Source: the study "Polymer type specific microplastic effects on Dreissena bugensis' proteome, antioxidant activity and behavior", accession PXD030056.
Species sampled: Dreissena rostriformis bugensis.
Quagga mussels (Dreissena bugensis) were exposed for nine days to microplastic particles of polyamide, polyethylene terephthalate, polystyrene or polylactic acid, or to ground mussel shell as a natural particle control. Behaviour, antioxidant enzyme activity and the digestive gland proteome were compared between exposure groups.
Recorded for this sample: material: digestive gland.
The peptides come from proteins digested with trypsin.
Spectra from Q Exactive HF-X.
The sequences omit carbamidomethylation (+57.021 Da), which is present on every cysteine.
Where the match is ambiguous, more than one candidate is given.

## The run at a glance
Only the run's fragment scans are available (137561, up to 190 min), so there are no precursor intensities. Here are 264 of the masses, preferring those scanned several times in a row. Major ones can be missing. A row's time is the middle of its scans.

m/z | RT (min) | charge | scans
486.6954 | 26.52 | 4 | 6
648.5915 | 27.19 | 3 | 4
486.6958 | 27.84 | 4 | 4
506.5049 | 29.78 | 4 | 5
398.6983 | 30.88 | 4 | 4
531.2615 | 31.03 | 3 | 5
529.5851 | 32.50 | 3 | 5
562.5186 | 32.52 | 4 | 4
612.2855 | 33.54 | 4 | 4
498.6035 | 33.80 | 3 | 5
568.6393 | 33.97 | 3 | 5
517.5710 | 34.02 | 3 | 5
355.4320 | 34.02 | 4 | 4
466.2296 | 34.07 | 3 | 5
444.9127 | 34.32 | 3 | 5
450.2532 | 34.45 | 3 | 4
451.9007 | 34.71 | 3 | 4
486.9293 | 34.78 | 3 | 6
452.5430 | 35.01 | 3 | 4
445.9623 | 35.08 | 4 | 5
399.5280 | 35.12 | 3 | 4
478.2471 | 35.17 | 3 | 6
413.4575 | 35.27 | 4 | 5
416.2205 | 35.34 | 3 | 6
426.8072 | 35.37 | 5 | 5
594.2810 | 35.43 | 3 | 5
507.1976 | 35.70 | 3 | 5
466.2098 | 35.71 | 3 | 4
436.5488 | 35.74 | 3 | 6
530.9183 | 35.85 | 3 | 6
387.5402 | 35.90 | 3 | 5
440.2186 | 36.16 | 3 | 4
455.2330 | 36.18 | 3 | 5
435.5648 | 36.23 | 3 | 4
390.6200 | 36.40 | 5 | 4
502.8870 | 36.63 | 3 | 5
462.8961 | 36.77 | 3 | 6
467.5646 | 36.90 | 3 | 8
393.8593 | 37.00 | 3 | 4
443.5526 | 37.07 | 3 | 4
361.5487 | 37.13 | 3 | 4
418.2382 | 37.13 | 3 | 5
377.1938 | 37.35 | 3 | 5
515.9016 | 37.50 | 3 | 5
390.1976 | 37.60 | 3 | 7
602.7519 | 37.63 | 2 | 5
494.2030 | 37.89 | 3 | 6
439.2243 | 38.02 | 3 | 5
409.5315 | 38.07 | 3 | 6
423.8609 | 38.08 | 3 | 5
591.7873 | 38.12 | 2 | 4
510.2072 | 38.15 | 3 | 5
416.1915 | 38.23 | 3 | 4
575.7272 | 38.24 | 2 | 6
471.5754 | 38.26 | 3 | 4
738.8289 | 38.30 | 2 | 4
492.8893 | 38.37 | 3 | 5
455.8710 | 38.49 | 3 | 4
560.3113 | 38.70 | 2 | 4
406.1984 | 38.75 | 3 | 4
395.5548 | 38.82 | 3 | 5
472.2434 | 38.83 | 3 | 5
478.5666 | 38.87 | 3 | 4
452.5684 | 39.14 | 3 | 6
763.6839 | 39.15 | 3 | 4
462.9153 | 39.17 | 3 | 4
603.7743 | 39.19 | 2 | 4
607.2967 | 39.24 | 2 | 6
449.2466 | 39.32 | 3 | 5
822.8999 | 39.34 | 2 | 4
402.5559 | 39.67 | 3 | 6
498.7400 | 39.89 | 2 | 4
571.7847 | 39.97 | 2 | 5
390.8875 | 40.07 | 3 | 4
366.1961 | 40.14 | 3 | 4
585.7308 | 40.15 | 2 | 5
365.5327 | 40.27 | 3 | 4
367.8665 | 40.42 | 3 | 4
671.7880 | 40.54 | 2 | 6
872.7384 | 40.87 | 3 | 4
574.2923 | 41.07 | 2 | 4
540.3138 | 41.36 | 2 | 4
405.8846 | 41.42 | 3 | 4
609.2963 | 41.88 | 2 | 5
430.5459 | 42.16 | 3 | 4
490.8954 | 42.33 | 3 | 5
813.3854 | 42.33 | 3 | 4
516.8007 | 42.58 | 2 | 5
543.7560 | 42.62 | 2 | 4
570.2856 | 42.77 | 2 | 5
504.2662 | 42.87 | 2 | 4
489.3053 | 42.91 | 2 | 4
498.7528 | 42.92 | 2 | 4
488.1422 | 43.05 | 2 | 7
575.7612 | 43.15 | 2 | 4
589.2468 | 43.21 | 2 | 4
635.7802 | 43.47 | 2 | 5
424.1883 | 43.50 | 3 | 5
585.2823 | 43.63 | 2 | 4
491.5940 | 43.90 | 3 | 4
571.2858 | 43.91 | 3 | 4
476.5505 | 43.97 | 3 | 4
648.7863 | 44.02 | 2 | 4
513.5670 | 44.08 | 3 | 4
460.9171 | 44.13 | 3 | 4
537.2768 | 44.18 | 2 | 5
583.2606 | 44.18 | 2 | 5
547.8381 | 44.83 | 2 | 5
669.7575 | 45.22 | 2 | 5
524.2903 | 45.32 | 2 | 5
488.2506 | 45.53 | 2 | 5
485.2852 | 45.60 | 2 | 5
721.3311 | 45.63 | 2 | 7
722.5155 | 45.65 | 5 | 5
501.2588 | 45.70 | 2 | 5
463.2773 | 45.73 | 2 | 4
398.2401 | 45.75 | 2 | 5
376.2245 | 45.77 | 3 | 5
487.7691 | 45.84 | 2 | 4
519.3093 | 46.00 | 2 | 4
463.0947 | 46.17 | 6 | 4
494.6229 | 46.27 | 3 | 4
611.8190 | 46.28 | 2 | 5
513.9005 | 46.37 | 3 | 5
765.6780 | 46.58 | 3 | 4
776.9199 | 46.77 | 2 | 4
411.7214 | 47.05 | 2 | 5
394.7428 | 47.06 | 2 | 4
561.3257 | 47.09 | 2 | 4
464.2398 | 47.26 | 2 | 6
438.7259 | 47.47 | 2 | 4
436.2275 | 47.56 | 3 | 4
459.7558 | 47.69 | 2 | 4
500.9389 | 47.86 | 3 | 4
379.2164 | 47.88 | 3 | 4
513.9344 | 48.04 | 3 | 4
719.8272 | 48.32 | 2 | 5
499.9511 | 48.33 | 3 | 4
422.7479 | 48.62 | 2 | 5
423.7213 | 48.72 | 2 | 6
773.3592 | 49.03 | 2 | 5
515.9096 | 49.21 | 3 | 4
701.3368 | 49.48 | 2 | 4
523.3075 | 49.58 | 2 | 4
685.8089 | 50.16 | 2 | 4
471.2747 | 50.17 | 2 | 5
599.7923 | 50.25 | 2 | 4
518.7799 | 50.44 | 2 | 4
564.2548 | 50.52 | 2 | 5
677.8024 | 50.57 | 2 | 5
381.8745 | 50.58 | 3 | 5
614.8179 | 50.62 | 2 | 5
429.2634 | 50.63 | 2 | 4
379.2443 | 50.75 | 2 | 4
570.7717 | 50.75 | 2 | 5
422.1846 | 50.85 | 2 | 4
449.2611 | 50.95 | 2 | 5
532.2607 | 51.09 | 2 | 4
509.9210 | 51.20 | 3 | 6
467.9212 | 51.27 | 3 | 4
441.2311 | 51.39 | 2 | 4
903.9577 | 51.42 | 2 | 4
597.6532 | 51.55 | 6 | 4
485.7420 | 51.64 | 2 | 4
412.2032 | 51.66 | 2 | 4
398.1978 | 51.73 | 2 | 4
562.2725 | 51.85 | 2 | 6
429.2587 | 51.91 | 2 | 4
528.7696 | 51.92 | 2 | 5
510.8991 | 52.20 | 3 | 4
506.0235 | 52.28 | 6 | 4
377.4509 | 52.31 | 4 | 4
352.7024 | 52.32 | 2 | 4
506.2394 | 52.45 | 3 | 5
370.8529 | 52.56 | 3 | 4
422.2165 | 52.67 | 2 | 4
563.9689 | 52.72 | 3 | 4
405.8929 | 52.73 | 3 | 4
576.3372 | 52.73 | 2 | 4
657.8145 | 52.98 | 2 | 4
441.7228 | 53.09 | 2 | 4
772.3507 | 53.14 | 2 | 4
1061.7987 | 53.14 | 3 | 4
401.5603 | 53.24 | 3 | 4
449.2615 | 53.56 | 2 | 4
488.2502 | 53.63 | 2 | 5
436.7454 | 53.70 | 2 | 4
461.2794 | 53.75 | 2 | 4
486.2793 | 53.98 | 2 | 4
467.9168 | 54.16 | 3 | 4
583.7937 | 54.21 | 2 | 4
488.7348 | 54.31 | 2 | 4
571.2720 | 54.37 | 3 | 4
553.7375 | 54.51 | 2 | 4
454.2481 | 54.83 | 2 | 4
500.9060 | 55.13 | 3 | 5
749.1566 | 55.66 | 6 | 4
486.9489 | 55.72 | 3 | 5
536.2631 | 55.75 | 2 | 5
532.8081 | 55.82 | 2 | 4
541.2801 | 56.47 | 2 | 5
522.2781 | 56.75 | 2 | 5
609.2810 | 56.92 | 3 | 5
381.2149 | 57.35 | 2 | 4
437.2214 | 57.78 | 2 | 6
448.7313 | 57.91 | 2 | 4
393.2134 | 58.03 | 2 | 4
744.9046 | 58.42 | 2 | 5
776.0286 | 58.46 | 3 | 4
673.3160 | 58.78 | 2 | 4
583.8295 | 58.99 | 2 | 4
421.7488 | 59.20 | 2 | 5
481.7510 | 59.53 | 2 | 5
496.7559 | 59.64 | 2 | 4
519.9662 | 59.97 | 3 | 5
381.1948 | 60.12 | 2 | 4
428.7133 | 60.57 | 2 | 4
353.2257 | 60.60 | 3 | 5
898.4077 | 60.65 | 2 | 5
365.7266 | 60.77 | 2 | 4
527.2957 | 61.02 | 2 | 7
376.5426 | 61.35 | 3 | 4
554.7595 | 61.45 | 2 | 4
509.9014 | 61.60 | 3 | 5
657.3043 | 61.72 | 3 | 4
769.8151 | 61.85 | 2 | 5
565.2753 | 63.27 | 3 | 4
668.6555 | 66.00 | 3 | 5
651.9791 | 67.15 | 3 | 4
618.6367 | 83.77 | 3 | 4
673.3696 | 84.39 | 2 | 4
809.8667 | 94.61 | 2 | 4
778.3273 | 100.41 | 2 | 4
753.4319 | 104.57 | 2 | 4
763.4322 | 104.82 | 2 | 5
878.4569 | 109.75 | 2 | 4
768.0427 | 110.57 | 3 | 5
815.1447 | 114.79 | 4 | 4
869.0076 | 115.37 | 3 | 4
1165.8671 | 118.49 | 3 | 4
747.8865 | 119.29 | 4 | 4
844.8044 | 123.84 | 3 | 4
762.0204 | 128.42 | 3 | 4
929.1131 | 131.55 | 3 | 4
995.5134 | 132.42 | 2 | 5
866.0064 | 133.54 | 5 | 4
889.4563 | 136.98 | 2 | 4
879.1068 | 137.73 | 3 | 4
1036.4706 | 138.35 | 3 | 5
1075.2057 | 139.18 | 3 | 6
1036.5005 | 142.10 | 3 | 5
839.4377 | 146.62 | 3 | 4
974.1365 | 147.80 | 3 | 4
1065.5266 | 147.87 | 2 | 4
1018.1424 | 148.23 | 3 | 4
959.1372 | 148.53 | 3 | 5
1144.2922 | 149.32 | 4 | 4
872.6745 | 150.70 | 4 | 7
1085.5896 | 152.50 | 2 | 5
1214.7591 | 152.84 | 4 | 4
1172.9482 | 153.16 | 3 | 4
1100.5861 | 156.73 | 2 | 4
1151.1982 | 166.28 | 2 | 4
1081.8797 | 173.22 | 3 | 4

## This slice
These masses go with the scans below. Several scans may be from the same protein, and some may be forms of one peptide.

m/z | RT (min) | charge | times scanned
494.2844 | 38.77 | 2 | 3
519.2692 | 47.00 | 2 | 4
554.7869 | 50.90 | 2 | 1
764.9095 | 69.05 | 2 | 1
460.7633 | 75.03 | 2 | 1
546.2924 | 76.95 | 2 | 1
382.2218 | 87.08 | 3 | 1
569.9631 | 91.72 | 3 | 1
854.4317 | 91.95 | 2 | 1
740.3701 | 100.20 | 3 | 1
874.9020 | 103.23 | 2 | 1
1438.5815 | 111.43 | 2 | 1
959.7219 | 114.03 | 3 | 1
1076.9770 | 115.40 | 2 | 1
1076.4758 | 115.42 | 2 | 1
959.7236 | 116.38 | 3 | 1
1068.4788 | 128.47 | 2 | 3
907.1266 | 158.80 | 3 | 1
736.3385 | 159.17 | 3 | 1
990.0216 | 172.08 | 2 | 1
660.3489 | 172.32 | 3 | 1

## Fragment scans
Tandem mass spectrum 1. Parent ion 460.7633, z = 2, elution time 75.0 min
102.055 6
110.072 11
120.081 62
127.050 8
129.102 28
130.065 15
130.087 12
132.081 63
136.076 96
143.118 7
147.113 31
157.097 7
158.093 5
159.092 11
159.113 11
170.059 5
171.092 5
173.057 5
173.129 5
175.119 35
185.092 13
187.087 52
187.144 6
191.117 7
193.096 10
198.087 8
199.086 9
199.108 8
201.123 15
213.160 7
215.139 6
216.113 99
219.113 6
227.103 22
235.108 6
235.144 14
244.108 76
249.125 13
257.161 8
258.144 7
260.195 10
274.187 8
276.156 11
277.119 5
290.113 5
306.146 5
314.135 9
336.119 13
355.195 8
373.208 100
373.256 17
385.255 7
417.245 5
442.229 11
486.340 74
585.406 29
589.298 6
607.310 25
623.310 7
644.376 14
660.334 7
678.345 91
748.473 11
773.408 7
First choice: GDYVLVVR
Estimated confidence: 95%
Close rivals: nothing close
Identified fragments:
mz,ion
136.076,imm. Y
486.340,y4
175.119,y1
585.406,y5
373.256,y3
336.119,b3
748.473,y6
257.161,y2-NH3
274.187,y2
173.057,b2
158.093,y1-NH3

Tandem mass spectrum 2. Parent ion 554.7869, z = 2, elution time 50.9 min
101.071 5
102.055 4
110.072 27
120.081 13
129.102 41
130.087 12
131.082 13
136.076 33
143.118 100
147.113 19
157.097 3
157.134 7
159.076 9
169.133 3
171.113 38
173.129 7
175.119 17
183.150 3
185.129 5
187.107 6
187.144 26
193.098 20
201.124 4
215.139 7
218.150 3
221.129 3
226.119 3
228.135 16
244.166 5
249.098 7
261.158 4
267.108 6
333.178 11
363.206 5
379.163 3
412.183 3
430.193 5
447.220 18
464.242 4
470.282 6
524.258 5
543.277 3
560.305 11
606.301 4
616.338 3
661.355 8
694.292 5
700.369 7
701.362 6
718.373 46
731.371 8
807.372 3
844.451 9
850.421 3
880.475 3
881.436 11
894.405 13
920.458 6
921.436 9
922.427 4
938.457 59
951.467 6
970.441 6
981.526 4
First choice: AVGYGTLNGEK
Estimated confidence: 99%
Close rivals: nothing close
Identified fragments:
mz,ion
143.118,a2
938.457,y9
718.373,y7
129.102,y1-H2O
171.113,b2
136.076,imm. Y
187.144,internal TL-CO
147.113,y1
447.220,y4
228.135,b3
131.082,internal GT-CO
130.087,y1-NH3
560.305,y5
333.178,y3
881.436,y8
921.436,y9-NH3
159.076,internal GT
661.355,y6
215.139,internal TL
700.369,y7-H2O
430.193,y4-NH3
102.055,imm. E
543.277,y5-NH3
157.097,internal VG
379.163,internal GYGT

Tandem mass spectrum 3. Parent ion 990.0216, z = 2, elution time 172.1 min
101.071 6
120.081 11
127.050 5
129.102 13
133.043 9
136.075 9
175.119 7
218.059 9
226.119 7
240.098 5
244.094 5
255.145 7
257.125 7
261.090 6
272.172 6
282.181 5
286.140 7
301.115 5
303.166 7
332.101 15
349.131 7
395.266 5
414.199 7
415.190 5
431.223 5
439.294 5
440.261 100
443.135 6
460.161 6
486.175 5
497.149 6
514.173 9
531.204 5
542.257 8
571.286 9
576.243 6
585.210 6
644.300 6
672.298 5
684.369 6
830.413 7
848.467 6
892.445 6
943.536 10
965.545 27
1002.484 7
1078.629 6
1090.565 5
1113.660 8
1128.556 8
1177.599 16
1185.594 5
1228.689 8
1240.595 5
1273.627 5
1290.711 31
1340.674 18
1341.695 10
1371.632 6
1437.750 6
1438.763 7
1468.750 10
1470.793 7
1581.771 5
First choice: IGDQQFPDIPALLNFYK
Estimated confidence: 99%
Close rivals: nothing close
Identified fragments:
mz,ion
1290.711,y11
965.545,y8
129.102,y1-H2O
120.081,imm. F
571.286,y4
136.075,imm. Y
542.257,b5
286.140,b3
414.199,b4
101.071,imm. Q
1078.629,y9
684.369,y5
282.181,internal IPA
301.115,internal GDQ
672.298,b6-NH3
395.266,internal IPAL
Another precursor seems to contribute: CGNQAAIMELDDALKYSFLQFDPAPR [z=3] - y1 175.119, b2 218.059, y2 272.172, b3 332.101, y4 440.261, b4 460.161, y7 830.413, y9 1090.565, y10 1177.599, y12 1468.750

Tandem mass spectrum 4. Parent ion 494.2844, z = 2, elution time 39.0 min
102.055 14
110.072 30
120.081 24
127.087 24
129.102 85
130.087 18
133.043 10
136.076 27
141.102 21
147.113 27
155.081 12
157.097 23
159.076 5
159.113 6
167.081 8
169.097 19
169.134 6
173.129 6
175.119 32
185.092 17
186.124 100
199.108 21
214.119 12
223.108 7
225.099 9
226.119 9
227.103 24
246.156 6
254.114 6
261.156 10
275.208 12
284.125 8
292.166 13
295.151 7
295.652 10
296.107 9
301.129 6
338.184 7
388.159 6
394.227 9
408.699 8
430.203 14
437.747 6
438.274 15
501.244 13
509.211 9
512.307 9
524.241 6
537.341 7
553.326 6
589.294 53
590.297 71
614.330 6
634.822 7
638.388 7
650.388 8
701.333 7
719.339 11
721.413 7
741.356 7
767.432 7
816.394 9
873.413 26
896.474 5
First choice: ISHYIINK
Estimated confidence: 99%
Close rivals: nothing close
Identified fragments:
mz,ion
129.102,y1-H2O
110.072,imm. H
147.113,y1
136.076,imm. Y
130.087,y1-NH3
501.244,b4
261.156,y2
394.227,y6²⁺
650.388,y5
338.184,b3
437.747,y7²⁺
614.330,b5
173.129,a2

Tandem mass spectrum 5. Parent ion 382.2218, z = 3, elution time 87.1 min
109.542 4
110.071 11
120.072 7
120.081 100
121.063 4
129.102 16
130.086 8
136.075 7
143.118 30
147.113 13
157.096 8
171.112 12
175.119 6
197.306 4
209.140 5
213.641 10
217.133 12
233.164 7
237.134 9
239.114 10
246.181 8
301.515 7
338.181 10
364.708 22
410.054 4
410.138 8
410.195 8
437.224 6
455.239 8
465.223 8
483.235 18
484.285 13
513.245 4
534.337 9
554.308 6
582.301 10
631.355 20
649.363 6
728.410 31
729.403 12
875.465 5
First choice: VGIFPFTHVK
Estimated confidence: 98%
Close rivals: nothing close
Identified fragments:
mz,ion
120.081,imm. F
728.410,y6
143.118,internal GI-CO
364.708,y6²⁺
631.355,y5
483.235,internal PFTH
129.102,a2
484.285,y4
147.113,y1
171.112,internal GI
110.071,imm. H
338.181,internal THV
239.114,internal TH
582.301,internal PFTHV
237.134,internal HV
157.096,b2
246.181,y2
130.086,y1-NH3
209.140,internal HV-CO
875.465,y7

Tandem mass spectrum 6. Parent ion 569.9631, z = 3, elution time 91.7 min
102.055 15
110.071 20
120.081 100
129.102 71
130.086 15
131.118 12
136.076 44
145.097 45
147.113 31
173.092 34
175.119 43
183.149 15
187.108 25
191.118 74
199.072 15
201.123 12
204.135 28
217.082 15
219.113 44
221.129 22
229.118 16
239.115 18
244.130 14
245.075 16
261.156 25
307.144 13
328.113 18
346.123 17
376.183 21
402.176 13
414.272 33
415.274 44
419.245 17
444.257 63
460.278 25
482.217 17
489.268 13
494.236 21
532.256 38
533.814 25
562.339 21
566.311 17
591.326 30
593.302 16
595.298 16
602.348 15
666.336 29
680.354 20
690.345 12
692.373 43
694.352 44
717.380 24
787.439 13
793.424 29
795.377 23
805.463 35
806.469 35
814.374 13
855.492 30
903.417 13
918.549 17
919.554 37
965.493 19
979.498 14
First choice: THYLDTTALTFPATR
Estimated confidence: 99%
Close rivals: nothing close
Identified fragments:
mz,ion
120.081,imm. F
444.257,y4
136.076,imm. Y
692.373,y6
175.119,y1
806.469,y7 iso1
805.463,y7
591.326,y5
110.071,imm. H
239.115,b2
787.439,y7-H2O
814.374,b7-H2O
903.417,b8
402.176,b3
489.268,y9²⁺
Another precursor seems to contribute: LQNDKEADLNFLMR [z=3] - y3 419.245, y4 566.311, y5 680.354, y8 979.498

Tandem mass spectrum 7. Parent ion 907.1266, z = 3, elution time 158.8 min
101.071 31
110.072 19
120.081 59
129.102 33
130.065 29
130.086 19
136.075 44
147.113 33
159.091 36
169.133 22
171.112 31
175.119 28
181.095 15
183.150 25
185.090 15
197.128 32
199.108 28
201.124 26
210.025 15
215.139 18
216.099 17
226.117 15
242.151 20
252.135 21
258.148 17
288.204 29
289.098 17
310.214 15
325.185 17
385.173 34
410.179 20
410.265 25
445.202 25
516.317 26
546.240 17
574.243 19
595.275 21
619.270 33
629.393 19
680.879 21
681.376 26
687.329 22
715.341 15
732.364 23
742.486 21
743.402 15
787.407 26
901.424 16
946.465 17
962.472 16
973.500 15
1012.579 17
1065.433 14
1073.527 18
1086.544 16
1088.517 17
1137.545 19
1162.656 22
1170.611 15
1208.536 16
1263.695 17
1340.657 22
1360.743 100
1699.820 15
First choice: ASTNALEVCWGAVPTADAYLLQLQK
Estimated confidence: 90%
Close rivals: nothing close
Identified fragments:
mz,ion
1360.743,y12
136.075,imm. Y
159.091,imm. W
385.173,internal PTAD
129.102,y1-H2O
619.270,internal PTADAY
147.113,y1
101.071,imm. Q
681.376,y12²⁺ iso1
516.317,y4
445.202,b5
1162.656,y10
687.329,b7
680.879,y12²⁺
742.486,y6
130.086,y1-NH3
629.393,y5
325.185,internal GAVP
258.148,y2-NH3
1263.695,y11

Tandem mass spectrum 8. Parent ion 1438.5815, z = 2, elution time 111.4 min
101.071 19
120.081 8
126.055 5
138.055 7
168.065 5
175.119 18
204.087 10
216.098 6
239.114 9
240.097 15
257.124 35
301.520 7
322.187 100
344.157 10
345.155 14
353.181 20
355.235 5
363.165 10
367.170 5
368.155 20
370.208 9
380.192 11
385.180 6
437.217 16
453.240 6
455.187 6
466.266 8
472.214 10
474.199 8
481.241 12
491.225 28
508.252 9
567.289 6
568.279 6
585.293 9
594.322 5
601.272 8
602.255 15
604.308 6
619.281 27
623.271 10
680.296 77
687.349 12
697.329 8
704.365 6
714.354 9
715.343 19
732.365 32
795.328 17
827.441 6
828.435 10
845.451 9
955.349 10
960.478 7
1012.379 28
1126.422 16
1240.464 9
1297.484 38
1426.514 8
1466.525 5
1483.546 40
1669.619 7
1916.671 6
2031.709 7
First choice: FSQQQLIDCSWGEGNNGCDGGEDFR
Estimated confidence: 99%
Close rivals: nothing close
Identified fragments:
mz,ion
322.187,y2
680.296,y6
1483.546,y14
1297.484,y12
257.124,internal QQ
732.365,b6
1012.379,y9
491.225,b4
619.281,b5
101.071,imm. Q
715.343,b6-NH3
175.119,y1
795.328,y7
1126.422,y10
437.217,y3
602.255,b5-NH3
345.155,b3-H2O
828.435,b7-NH3
623.271,y5
363.165,b3
955.349,y8
344.157,internal SQQ
472.214,internal SQQQ
714.354,b6-H2O
1240.464,y11
845.451,b7
370.208,internal QQL
120.081,imm. F
1426.514,y13
474.199,b4-NH3
601.272,b5-H2O
1669.619,y15
2031.709,y18
960.478,b8
385.180,internal QQQ
216.098,internal SQ
827.441,b7-H2O
1916.671,y17
1466.525,y14-NH3
355.235,internal QLI

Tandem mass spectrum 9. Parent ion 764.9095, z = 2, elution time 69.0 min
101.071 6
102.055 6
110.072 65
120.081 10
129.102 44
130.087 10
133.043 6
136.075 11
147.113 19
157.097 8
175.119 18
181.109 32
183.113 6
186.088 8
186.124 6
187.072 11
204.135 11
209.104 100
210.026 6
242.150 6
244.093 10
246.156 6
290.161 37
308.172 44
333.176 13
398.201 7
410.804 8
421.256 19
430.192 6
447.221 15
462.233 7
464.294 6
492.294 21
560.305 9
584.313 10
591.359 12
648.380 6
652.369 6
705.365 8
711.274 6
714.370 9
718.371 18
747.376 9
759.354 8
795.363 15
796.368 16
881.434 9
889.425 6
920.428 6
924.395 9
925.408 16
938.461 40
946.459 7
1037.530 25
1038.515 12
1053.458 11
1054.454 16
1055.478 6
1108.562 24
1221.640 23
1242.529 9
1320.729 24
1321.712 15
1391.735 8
Compared with scan 2, this peptide measures about 420.25 Da heavier. The peaks in common include that scan's y1, y3, y4, y5, y7, y8 and y9. Shifted by that mass: scan 2's b2 to 591.359 (b6 here), b3 to 648.380 (b7 here).
First choice: HAVLAVGYGTLNGEK
Estimated confidence: 99%
Close rivals: nothing close
Identified fragments:
mz,ion
209.104,b2
110.072,imm. H
129.102,y1-H2O
308.172,b3
938.461,y9
290.161,b3-H2O
181.109,a2
1037.530,y10
1108.562,y11
1320.729,y13
1221.640,y12
492.294,b5
147.113,y1
421.256,b4
718.371,y7
447.221,y4
333.176,y3
591.359,b6
136.075,imm. Y
187.072,internal GE
130.087,y1-NH3
881.434,y8
560.305,y5
157.097,internal VG
1391.735,y14
464.294,a5
430.192,y4-NH3
102.055,imm. E
648.380,b7

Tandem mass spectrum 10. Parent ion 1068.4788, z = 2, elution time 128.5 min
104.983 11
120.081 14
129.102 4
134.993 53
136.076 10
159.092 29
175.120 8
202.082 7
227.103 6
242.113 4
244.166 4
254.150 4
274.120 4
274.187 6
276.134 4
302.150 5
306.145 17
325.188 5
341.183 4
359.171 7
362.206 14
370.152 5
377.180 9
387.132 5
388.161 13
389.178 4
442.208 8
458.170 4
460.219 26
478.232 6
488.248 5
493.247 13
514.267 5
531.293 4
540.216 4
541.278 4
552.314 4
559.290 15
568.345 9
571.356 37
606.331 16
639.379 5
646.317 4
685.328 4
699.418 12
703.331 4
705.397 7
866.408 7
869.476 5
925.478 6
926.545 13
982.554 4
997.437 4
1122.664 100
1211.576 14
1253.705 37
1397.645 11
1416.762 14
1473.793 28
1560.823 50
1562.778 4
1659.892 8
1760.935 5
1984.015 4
First choice: NSWSTYWGNDGYVLMSQK
Estimated confidence: 99%
Close rivals: nothing close
Identified fragments:
mz,ion
159.092,imm. W
606.331,y5
1211.576,y11
362.206,y3
388.161,b3
493.247,y4
1397.645,y12
136.076,imm. Y
202.082,b2
705.397,y6
925.478,y8
370.152,b3-H2O
458.170,b4-NH3
129.102,y1-H2O

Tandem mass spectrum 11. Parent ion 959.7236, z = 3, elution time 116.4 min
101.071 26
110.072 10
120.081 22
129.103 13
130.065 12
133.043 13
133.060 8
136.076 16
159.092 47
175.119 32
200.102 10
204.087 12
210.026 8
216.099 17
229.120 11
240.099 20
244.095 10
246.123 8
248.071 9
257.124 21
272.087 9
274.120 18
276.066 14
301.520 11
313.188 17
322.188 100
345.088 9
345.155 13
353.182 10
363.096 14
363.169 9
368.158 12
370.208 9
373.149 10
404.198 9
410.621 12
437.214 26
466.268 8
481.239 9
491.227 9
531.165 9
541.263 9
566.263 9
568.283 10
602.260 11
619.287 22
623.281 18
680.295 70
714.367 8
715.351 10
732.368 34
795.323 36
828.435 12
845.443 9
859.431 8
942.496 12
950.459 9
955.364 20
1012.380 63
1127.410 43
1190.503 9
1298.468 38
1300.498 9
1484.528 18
Compared with scan 8, the neutral mass is about 1.00 Da heavier. The peaks in common include that scan's y1, y2, y3, y5, y6, y7, y8 and y9. Shifted by that mass: that scan's y10 to 1127.410, y12 to 1298.468, y14 to 1484.528.
First choice: FSQQQLIDCSWGEGNN(deam)GCDGGEDFR
Estimated confidence: 98%
Close rivals: nothing close
Identified fragments:
mz,ion
322.188,y2
680.295,y6
1012.380,y9
159.092,imm. W
1127.410,y10
1298.468,y12
795.323,y7
732.368,b6
175.119,y1
437.214,y3
101.071,imm. Q
120.081,imm. F
619.287,b5
257.124,internal QQ
955.364,y8
1484.528,y14
274.120,internal SW
623.281,y5
216.099,internal SQ
363.096,internal DCS
276.066,internal DC
345.155,b3-H2O
133.043,imm. C(cam)
828.435,b7-NH3
229.120,internal ID
602.260,b5-NH3
715.351,b6-NH3
244.095,internal GEG
373.149,internal WGE
566.263,y4
248.071,internal CS
491.227,b4
1190.503,b10-NH3
845.443,b7
345.088,internal DCS-H2O
363.169,b3
370.208,internal QQL
246.123,internal SW-CO
714.367,b6-H2O

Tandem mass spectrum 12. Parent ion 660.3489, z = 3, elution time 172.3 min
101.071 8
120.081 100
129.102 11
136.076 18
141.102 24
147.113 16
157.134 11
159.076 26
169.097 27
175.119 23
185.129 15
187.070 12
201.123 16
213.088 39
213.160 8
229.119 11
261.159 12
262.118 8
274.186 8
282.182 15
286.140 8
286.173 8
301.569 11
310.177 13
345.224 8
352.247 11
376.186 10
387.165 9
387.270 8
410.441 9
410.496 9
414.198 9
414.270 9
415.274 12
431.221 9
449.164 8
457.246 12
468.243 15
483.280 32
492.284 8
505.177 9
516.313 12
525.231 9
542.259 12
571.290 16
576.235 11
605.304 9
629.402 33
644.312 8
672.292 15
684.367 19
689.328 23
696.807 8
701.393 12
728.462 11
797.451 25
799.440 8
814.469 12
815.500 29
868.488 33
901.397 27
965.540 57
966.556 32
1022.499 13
The same neutral mass as scan 3, in a different charge state and at about the same time. Recurring here: that scan's b3, b4, b5, y4, y5 and y8.
First choice: IGDQQFPDIPALLNFYK
Estimated confidence: 99%
Close rivals: nothing close
Identified fragments:
mz,ion
120.081,imm. F
965.540,y8
213.088,internal PD
868.488,y7
483.280,y8²⁺
901.397,b8
169.097,internal PA
797.451,y6
141.102,internal PA-CO
689.328,b6
684.367,y5
136.076,imm. Y
147.113,y1
571.290,y4
201.123,internal DI-CO
185.129,internal AL
282.182,internal IPA
672.292,b6-NH3
310.177,y2
542.259,b5
457.246,y3
157.134,internal AL-CO
129.102,y1-H2O
229.119,internal DI
525.231,b5-NH3
414.198,b4
286.140,b3
262.118,internal NF
101.071,imm. Q

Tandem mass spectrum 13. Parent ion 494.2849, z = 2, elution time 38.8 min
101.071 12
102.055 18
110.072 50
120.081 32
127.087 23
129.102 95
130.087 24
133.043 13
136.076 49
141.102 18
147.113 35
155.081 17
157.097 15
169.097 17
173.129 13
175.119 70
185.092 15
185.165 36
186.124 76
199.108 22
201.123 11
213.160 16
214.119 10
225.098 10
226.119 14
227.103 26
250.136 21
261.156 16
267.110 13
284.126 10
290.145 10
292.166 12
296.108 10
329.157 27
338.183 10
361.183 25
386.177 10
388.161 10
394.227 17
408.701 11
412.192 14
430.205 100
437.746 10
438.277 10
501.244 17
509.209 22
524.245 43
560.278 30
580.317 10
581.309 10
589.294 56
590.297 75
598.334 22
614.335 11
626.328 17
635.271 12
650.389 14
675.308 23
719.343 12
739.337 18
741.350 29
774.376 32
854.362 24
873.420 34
The same precursor as scan 4 and at about the same time. Recurring here: scan 4's b3, b4, b5, y1, y2, y5, y6²⁺ and y7²⁺.
First choice: ISHYIINK
Estimated confidence: 99%
Close rivals: nothing close
Identified fragments:
mz,ion
129.102,y1-H2O
110.072,imm. H
136.076,imm. Y
147.113,y1
130.087,y1-NH3
501.244,b4
394.227,y6²⁺
261.156,y2
650.389,y5
173.129,a2
201.123,b2
614.335,b5
338.183,b3
437.746,y7²⁺

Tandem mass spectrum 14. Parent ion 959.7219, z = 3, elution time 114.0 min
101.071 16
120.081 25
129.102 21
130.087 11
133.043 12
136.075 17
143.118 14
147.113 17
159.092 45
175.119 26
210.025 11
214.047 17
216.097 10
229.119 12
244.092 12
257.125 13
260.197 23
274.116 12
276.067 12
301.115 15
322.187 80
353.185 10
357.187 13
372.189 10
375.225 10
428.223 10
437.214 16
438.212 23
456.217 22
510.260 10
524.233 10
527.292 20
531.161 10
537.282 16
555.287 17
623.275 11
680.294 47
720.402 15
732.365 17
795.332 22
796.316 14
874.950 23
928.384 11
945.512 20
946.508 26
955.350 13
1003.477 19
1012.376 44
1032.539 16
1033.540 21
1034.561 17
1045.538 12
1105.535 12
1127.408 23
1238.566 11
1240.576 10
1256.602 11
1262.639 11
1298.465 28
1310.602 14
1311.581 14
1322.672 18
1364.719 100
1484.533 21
The same precursor as scan 11, but 2 min earlier. The peaks in common include scan 11's y5, y6, y7, y8, y9, y10, y12 and y14.
First choice: FSQQQLIDCSWGEGNN(deam)GCDGGEDFR
Estimated confidence: 98%
Close rivals: nothing close
Identified fragments:
mz,ion
322.187,y2
680.294,y6
159.092,imm. W
1012.376,y9
1298.465,y12
175.119,y1
120.081,imm. F
1127.408,y10
795.332,y7
1484.533,y14
732.365,b6
437.214,y3
101.071,imm. Q
301.115,internal EGN
955.350,y8
244.092,internal GEG
133.043,imm. C(cam)
623.275,y5

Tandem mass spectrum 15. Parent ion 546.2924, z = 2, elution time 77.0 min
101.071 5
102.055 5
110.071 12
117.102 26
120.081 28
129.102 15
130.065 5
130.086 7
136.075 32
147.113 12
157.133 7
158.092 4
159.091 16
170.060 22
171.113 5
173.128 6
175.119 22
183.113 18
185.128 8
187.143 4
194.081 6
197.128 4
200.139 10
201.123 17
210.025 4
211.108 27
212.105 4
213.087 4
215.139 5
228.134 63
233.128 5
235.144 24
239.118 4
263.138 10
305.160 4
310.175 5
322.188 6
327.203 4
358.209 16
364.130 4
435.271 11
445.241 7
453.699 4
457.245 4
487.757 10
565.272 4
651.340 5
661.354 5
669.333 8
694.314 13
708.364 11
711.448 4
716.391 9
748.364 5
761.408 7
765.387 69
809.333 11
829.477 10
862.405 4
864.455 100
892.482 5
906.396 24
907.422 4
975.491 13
First choice: VQVGGSELFR
Estimated confidence: 90%
Close rivals: nothing close
Identified fragments:
mz,ion
864.455,y8
765.387,y7
228.134,b2
120.081,imm. F
211.108,b2-NH3
175.119,y1
975.491,y9-NH3
435.271,y3
708.364,y6
487.757,y9-H2O²⁺
200.139,a2
322.188,y2
748.364,y7-NH3
651.340,y5
310.175,b3-NH3
102.055,imm. E
101.071,imm. Q
305.160,y2-NH3
327.203,b3
158.092,y1-NH3

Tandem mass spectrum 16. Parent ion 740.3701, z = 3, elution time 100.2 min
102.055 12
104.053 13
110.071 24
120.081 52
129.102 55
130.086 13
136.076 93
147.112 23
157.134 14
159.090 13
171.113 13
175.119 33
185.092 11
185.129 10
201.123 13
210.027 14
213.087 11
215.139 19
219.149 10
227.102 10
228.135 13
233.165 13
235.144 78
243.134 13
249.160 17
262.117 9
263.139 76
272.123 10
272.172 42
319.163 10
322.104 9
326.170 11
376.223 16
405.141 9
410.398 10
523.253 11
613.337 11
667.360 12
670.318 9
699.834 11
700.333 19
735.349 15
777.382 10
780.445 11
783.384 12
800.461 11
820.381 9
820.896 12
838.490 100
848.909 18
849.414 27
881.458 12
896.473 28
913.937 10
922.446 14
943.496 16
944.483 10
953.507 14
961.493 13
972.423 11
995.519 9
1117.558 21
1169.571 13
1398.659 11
First choice: VYLFGGLANDSEDPKNNIPR
Estimated confidence: 99%
Close rivals: nothing close
Identified fragments:
mz,ion
838.490,y7
136.076,imm. Y
235.144,a2
263.139,b2
120.081,imm. F
272.172,y2
175.119,y1
849.414,y16²⁺ iso1
848.909,y16²⁺
376.223,b3
735.349,y13²⁺
922.446,y17²⁺
953.507,y8
157.134,internal LA-CO
171.113,internal GL
1169.571,y10
228.135,internal NI
783.384,y14-NH3²⁺
102.055,imm. E
185.092,internal DP-CO
1398.659,y12
213.087,internal DP
699.834,y12²⁺
613.337,y5
185.129,internal LA
913.937,y17-NH3²⁺
262.117,internal FGG

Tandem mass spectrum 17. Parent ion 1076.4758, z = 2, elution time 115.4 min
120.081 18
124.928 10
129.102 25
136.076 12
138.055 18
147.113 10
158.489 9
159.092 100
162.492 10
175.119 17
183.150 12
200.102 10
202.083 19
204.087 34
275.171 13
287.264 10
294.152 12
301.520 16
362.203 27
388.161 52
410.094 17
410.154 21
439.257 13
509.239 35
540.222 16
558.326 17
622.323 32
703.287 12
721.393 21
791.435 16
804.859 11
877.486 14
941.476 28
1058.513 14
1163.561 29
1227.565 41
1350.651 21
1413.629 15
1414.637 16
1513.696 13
Relative to scan 10, this peptide measures about 15.99 Da heavier. Recurring here: scan 10's b2, b3 and y3. Moved by the same mass: that scan's y4 to 509.239, y5 to 622.323, y6 to 721.393, y8 to 941.476, y11 to 1227.565.
First choice: NSWSTYWGNDGYVLM(ox)SQK
Estimated confidence: 99%
Close rivals: nothing close
Identified fragments:
mz,ion
159.092,imm. W
388.161,b3
1227.565,y11
509.239,y4
622.323,y5
1163.561,y11-CH4SO
941.476,y8
362.203,y3
129.102,y1-H2O
721.393,y6
202.083,b2
558.326,y5-CH4SO
275.171,y2
136.076,imm. Y
147.113,y1

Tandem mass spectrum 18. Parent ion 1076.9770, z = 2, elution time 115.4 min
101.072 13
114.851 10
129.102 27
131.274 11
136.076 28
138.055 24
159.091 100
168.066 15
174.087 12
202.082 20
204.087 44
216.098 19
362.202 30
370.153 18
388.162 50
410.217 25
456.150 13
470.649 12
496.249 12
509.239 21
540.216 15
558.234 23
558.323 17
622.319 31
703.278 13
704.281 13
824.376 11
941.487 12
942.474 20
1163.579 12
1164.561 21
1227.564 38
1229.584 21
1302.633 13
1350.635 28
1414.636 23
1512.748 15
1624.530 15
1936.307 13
First choice: NSWSTYWGNDGYVLM(ox)SQK at M+1
Estimated confidence: 90%
Close rivals: nothing close
Identified fragments:
mz,ion
159.091,imm. W
388.162,b3
1227.564,y11
622.319,y5
362.202,y3
136.076,imm. Y
129.102,y1-H2O
558.234,b5-H2O
509.239,y4
202.082,b2
216.098,internal SQ
370.153,b3-H2O
558.323,y5-CH4SO
101.072,imm. Q
941.487,y8
174.087,a2

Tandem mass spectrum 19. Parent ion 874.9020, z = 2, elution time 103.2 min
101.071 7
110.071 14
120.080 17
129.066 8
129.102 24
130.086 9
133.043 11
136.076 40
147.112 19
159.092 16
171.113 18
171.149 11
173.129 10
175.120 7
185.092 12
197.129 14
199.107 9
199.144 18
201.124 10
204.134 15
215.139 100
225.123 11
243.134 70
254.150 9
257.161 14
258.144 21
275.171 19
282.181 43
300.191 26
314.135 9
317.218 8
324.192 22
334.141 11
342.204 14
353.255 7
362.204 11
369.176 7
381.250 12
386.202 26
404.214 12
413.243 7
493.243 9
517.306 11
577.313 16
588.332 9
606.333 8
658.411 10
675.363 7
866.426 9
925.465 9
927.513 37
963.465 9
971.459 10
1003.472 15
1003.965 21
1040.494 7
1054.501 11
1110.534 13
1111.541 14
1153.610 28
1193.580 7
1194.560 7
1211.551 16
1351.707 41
Compared with scan 10, this peptide measures about 387.15 Da lighter. Recurring here: that scan's y3, y4, y5, y8 and y11.
First choice: STYWGNDGYVLMSQK
Estimated confidence: 99%
Close rivals: nothing close
Identified fragments:
mz,ion
136.076,imm. Y
129.102,y1-H2O
258.144,y2-NH3
275.171,y2
147.112,y1
1211.551,y11
159.092,imm. W
257.161,y2-H2O
334.141,b3-H2O
362.204,y3
493.243,y4
925.465,y8
130.086,y1-NH3
606.333,y5
1194.560,y11-NH3
1040.494,y9
101.071,imm. Q
1193.580,y11-H2O

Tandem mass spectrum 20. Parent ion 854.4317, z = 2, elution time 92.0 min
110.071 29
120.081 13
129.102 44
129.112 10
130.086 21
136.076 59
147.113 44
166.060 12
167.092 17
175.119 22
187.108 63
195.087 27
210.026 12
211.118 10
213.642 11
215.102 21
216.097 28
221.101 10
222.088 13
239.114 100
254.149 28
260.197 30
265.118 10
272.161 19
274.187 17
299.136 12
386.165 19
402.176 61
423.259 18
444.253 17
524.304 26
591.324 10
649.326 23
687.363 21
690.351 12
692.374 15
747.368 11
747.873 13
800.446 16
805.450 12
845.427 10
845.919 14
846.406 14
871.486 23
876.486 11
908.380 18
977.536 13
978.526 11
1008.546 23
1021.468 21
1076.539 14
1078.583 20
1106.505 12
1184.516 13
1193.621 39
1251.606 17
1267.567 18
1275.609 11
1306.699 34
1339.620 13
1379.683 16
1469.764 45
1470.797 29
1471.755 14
The same neutral mass as scan 6, at another charge and at about the same time. Recurring here: scan 6's b2, b3, y1, y4, y5, y6 and y7.
First choice: THYLDTTALTFPATR
Estimated confidence: 90%
Close rivals: nothing close
Identified fragments:
mz,ion
239.114,b2
402.176,b3
136.076,imm. Y
1469.764,y13
1193.621,y11
1306.699,y12
110.071,imm. H
175.119,y1
1078.583,y10
444.253,y4
692.374,y6
845.919,precursor-NH3²⁺
120.081,imm. F
977.536,y9
805.450,y7
876.486,y8
211.118,a2
845.427,precursor-H2O²⁺
591.324,y5
129.112,imm. R
221.101,b2-H2O

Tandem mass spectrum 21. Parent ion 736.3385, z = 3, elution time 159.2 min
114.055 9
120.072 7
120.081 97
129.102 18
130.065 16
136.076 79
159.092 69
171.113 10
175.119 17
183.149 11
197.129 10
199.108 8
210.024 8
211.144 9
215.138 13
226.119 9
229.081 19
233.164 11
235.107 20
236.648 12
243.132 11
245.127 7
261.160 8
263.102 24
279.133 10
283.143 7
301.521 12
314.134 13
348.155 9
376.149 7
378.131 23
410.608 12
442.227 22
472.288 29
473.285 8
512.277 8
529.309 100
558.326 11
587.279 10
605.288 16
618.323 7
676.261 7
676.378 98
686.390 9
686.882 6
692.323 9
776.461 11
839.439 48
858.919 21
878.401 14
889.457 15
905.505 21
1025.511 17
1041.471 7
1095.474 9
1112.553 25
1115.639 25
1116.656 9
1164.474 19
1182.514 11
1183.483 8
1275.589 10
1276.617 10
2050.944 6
First choice: (ac)-ADFDPTDKYSWYFGPLSR
Estimated confidence: 99%
Close rivals: nothing close
Identified fragments:
mz,ion
529.309,y5
676.378,y6
120.081,imm. F
136.076,imm. Y
159.092,imm. W
839.439,y7
472.288,y4
1112.553,y9
263.102,internal DF
378.131,internal DFD
442.227,internal PTDK
858.919,y14²⁺
235.107,internal DF-CO
1164.474,b10-H2O
229.081,b2
1025.511,y8
175.119,y1
605.288,internal PTDKY
314.134,internal DPT
236.648,y4²⁺
183.149,internal PL-CO
171.113,internal PT-CO
692.323,internal PTDKYS
211.144,internal PL
114.055,b1
348.155,a3
1095.474,b9
512.277,y5-NH3
199.108,internal PT
245.127,y2-NH3
376.149,b3

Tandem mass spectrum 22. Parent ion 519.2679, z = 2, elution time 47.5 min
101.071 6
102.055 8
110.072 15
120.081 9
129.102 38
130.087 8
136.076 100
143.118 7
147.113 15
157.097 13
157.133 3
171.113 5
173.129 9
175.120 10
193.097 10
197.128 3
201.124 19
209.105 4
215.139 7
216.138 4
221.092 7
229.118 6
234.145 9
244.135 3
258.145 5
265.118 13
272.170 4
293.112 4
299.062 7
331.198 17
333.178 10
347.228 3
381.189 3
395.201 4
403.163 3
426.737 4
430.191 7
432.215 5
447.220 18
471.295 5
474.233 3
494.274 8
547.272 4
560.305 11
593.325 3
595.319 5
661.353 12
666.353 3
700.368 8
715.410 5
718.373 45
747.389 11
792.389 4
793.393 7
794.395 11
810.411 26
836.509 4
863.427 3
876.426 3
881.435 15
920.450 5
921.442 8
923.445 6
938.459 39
Relative to scan 2, this peptide measures about 71.04 Da lighter. Shared peaks include that scan's y1, y3, y4, y5, y6, y7, y8 and y9. Shifted by that mass: scan 2's b3 to 157.097 (b2 here).
First choice: VGYGTLNGEK
Estimated confidence: 99%
Close rivals: nothing close
Identified fragments:
mz,ion
136.076,imm. Y
718.373,y7
938.459,y9
129.102,a2
447.220,y4
147.113,y1
881.435,y8
157.097,b2
661.353,y6
560.305,y5
193.097,internal GY-CO
333.178,y3
130.087,y1-NH3
700.368,y7-H2O
102.055,imm. E
215.139,internal TL
430.191,y4-NH3
221.092,internal GY
920.450,y9-H2O
432.215,y8-H2O²⁺
258.145,y2-H2O
863.427,y8-H2O
197.128,internal TL-H2O

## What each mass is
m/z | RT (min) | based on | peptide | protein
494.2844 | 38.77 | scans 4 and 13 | ISHYIINK | Adapter molecule Crk (A0A9D4MV96)
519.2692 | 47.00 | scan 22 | VGYGTLNGEK | Counting factor associated protein D (A0A9D4JHU1)
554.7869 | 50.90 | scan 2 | AVGYGTLNGEK | Counting factor associated protein D (A0A9D4JHU1)
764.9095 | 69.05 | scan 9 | HAVLAVGYGTLNGEK | Counting factor associated protein D (A0A9D4JHU1)
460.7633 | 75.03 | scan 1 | GDYVLVVR | Adapter molecule Crk (A0A9D4MV96)
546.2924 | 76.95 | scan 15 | VQVGGSELFR | Adapter molecule Crk (A0A9D4MV96)
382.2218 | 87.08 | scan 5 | VGIFPFTHVK | Adapter molecule Crk (A0A9D4MV96)
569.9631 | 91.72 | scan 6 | THYLDTTALTFPATR | Adapter molecule Crk (A0A9D4MV96)
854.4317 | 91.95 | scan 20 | THYLDTTALTFPATR | Adapter molecule Crk (A0A9D4MV96)
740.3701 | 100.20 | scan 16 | VYLFGGLANDSEDPKNNIPR | Host cell factor Kelch-repeats domain-containing protein (A0A9D4MQ12)
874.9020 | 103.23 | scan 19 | STYWGNDGYVLMSQK | Counting factor associated protein D (A0A9D4JHU1)
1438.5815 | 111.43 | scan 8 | FSQQQLIDCSWGEGNNGCDGGEDFR | Counting factor associated protein D (A0A9D4JHU1)
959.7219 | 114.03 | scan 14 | FSQQQLIDCSWGEGNN(deam)GCDGGEDFR | Counting factor associated protein D (A0A9D4JHU1)
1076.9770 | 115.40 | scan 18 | NSWSTYWGNDGYVLM(ox)SQK at M+1 | Counting factor associated protein D (A0A9D4JHU1)
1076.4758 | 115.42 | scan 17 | NSWSTYWGNDGYVLM(ox)SQK | Counting factor associated protein D (A0A9D4JHU1)
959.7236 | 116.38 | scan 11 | FSQQQLIDCSWGEGNN(deam)GCDGGEDFR | Counting factor associated protein D (A0A9D4JHU1)
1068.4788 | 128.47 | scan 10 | NSWSTYWGNDGYVLMSQK | Counting factor associated protein D (A0A9D4JHU1)
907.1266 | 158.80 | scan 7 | ASTNALEVCWGAVPTADAYLLQLQK | Host cell factor Kelch-repeats domain-containing protein (A0A9D4MQ12)
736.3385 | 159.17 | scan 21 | (ac)-ADFDPTDKYSWYFGPLSR | Adapter molecule Crk (A0A9D4MV96)
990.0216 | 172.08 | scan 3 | IGDQQFPDIPALLNFYK | Adapter molecule Crk (A0A9D4MV96)
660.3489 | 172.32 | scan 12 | IGDQQFPDIPALLNFYK | Adapter molecule Crk (A0A9D4MV96)

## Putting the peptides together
- Scans 1, 3, 4, 5, 6, 12, 13, 15, 20 and 21: 7 peptides of Adapter molecule Crk (DPMN_008509, A0A9D4MV96, Dreissena polymorpha). These scans cover residues 2-19, 45-52, 57-106 and 240-249 of its 255 residues.
- Scans 2, 8, 9, 10, 11, 14, 17, 18, 19 and 22: 6 peptides of Counting factor associated protein D (DPMN_137614, A0A9D4JHU1, Dreissena polymorpha). These scans cover residues 381-405, 500-514 and 520-537 of its 553 residues.
- Scans 7 and 16: 2 peptides of Host cell factor Kelch-repeats domain-containing protein (DPMN_005634, A0A9D4MQ12, Dreissena polymorpha). These scans cover residues 138-157 and 364-388 of its 571 residues.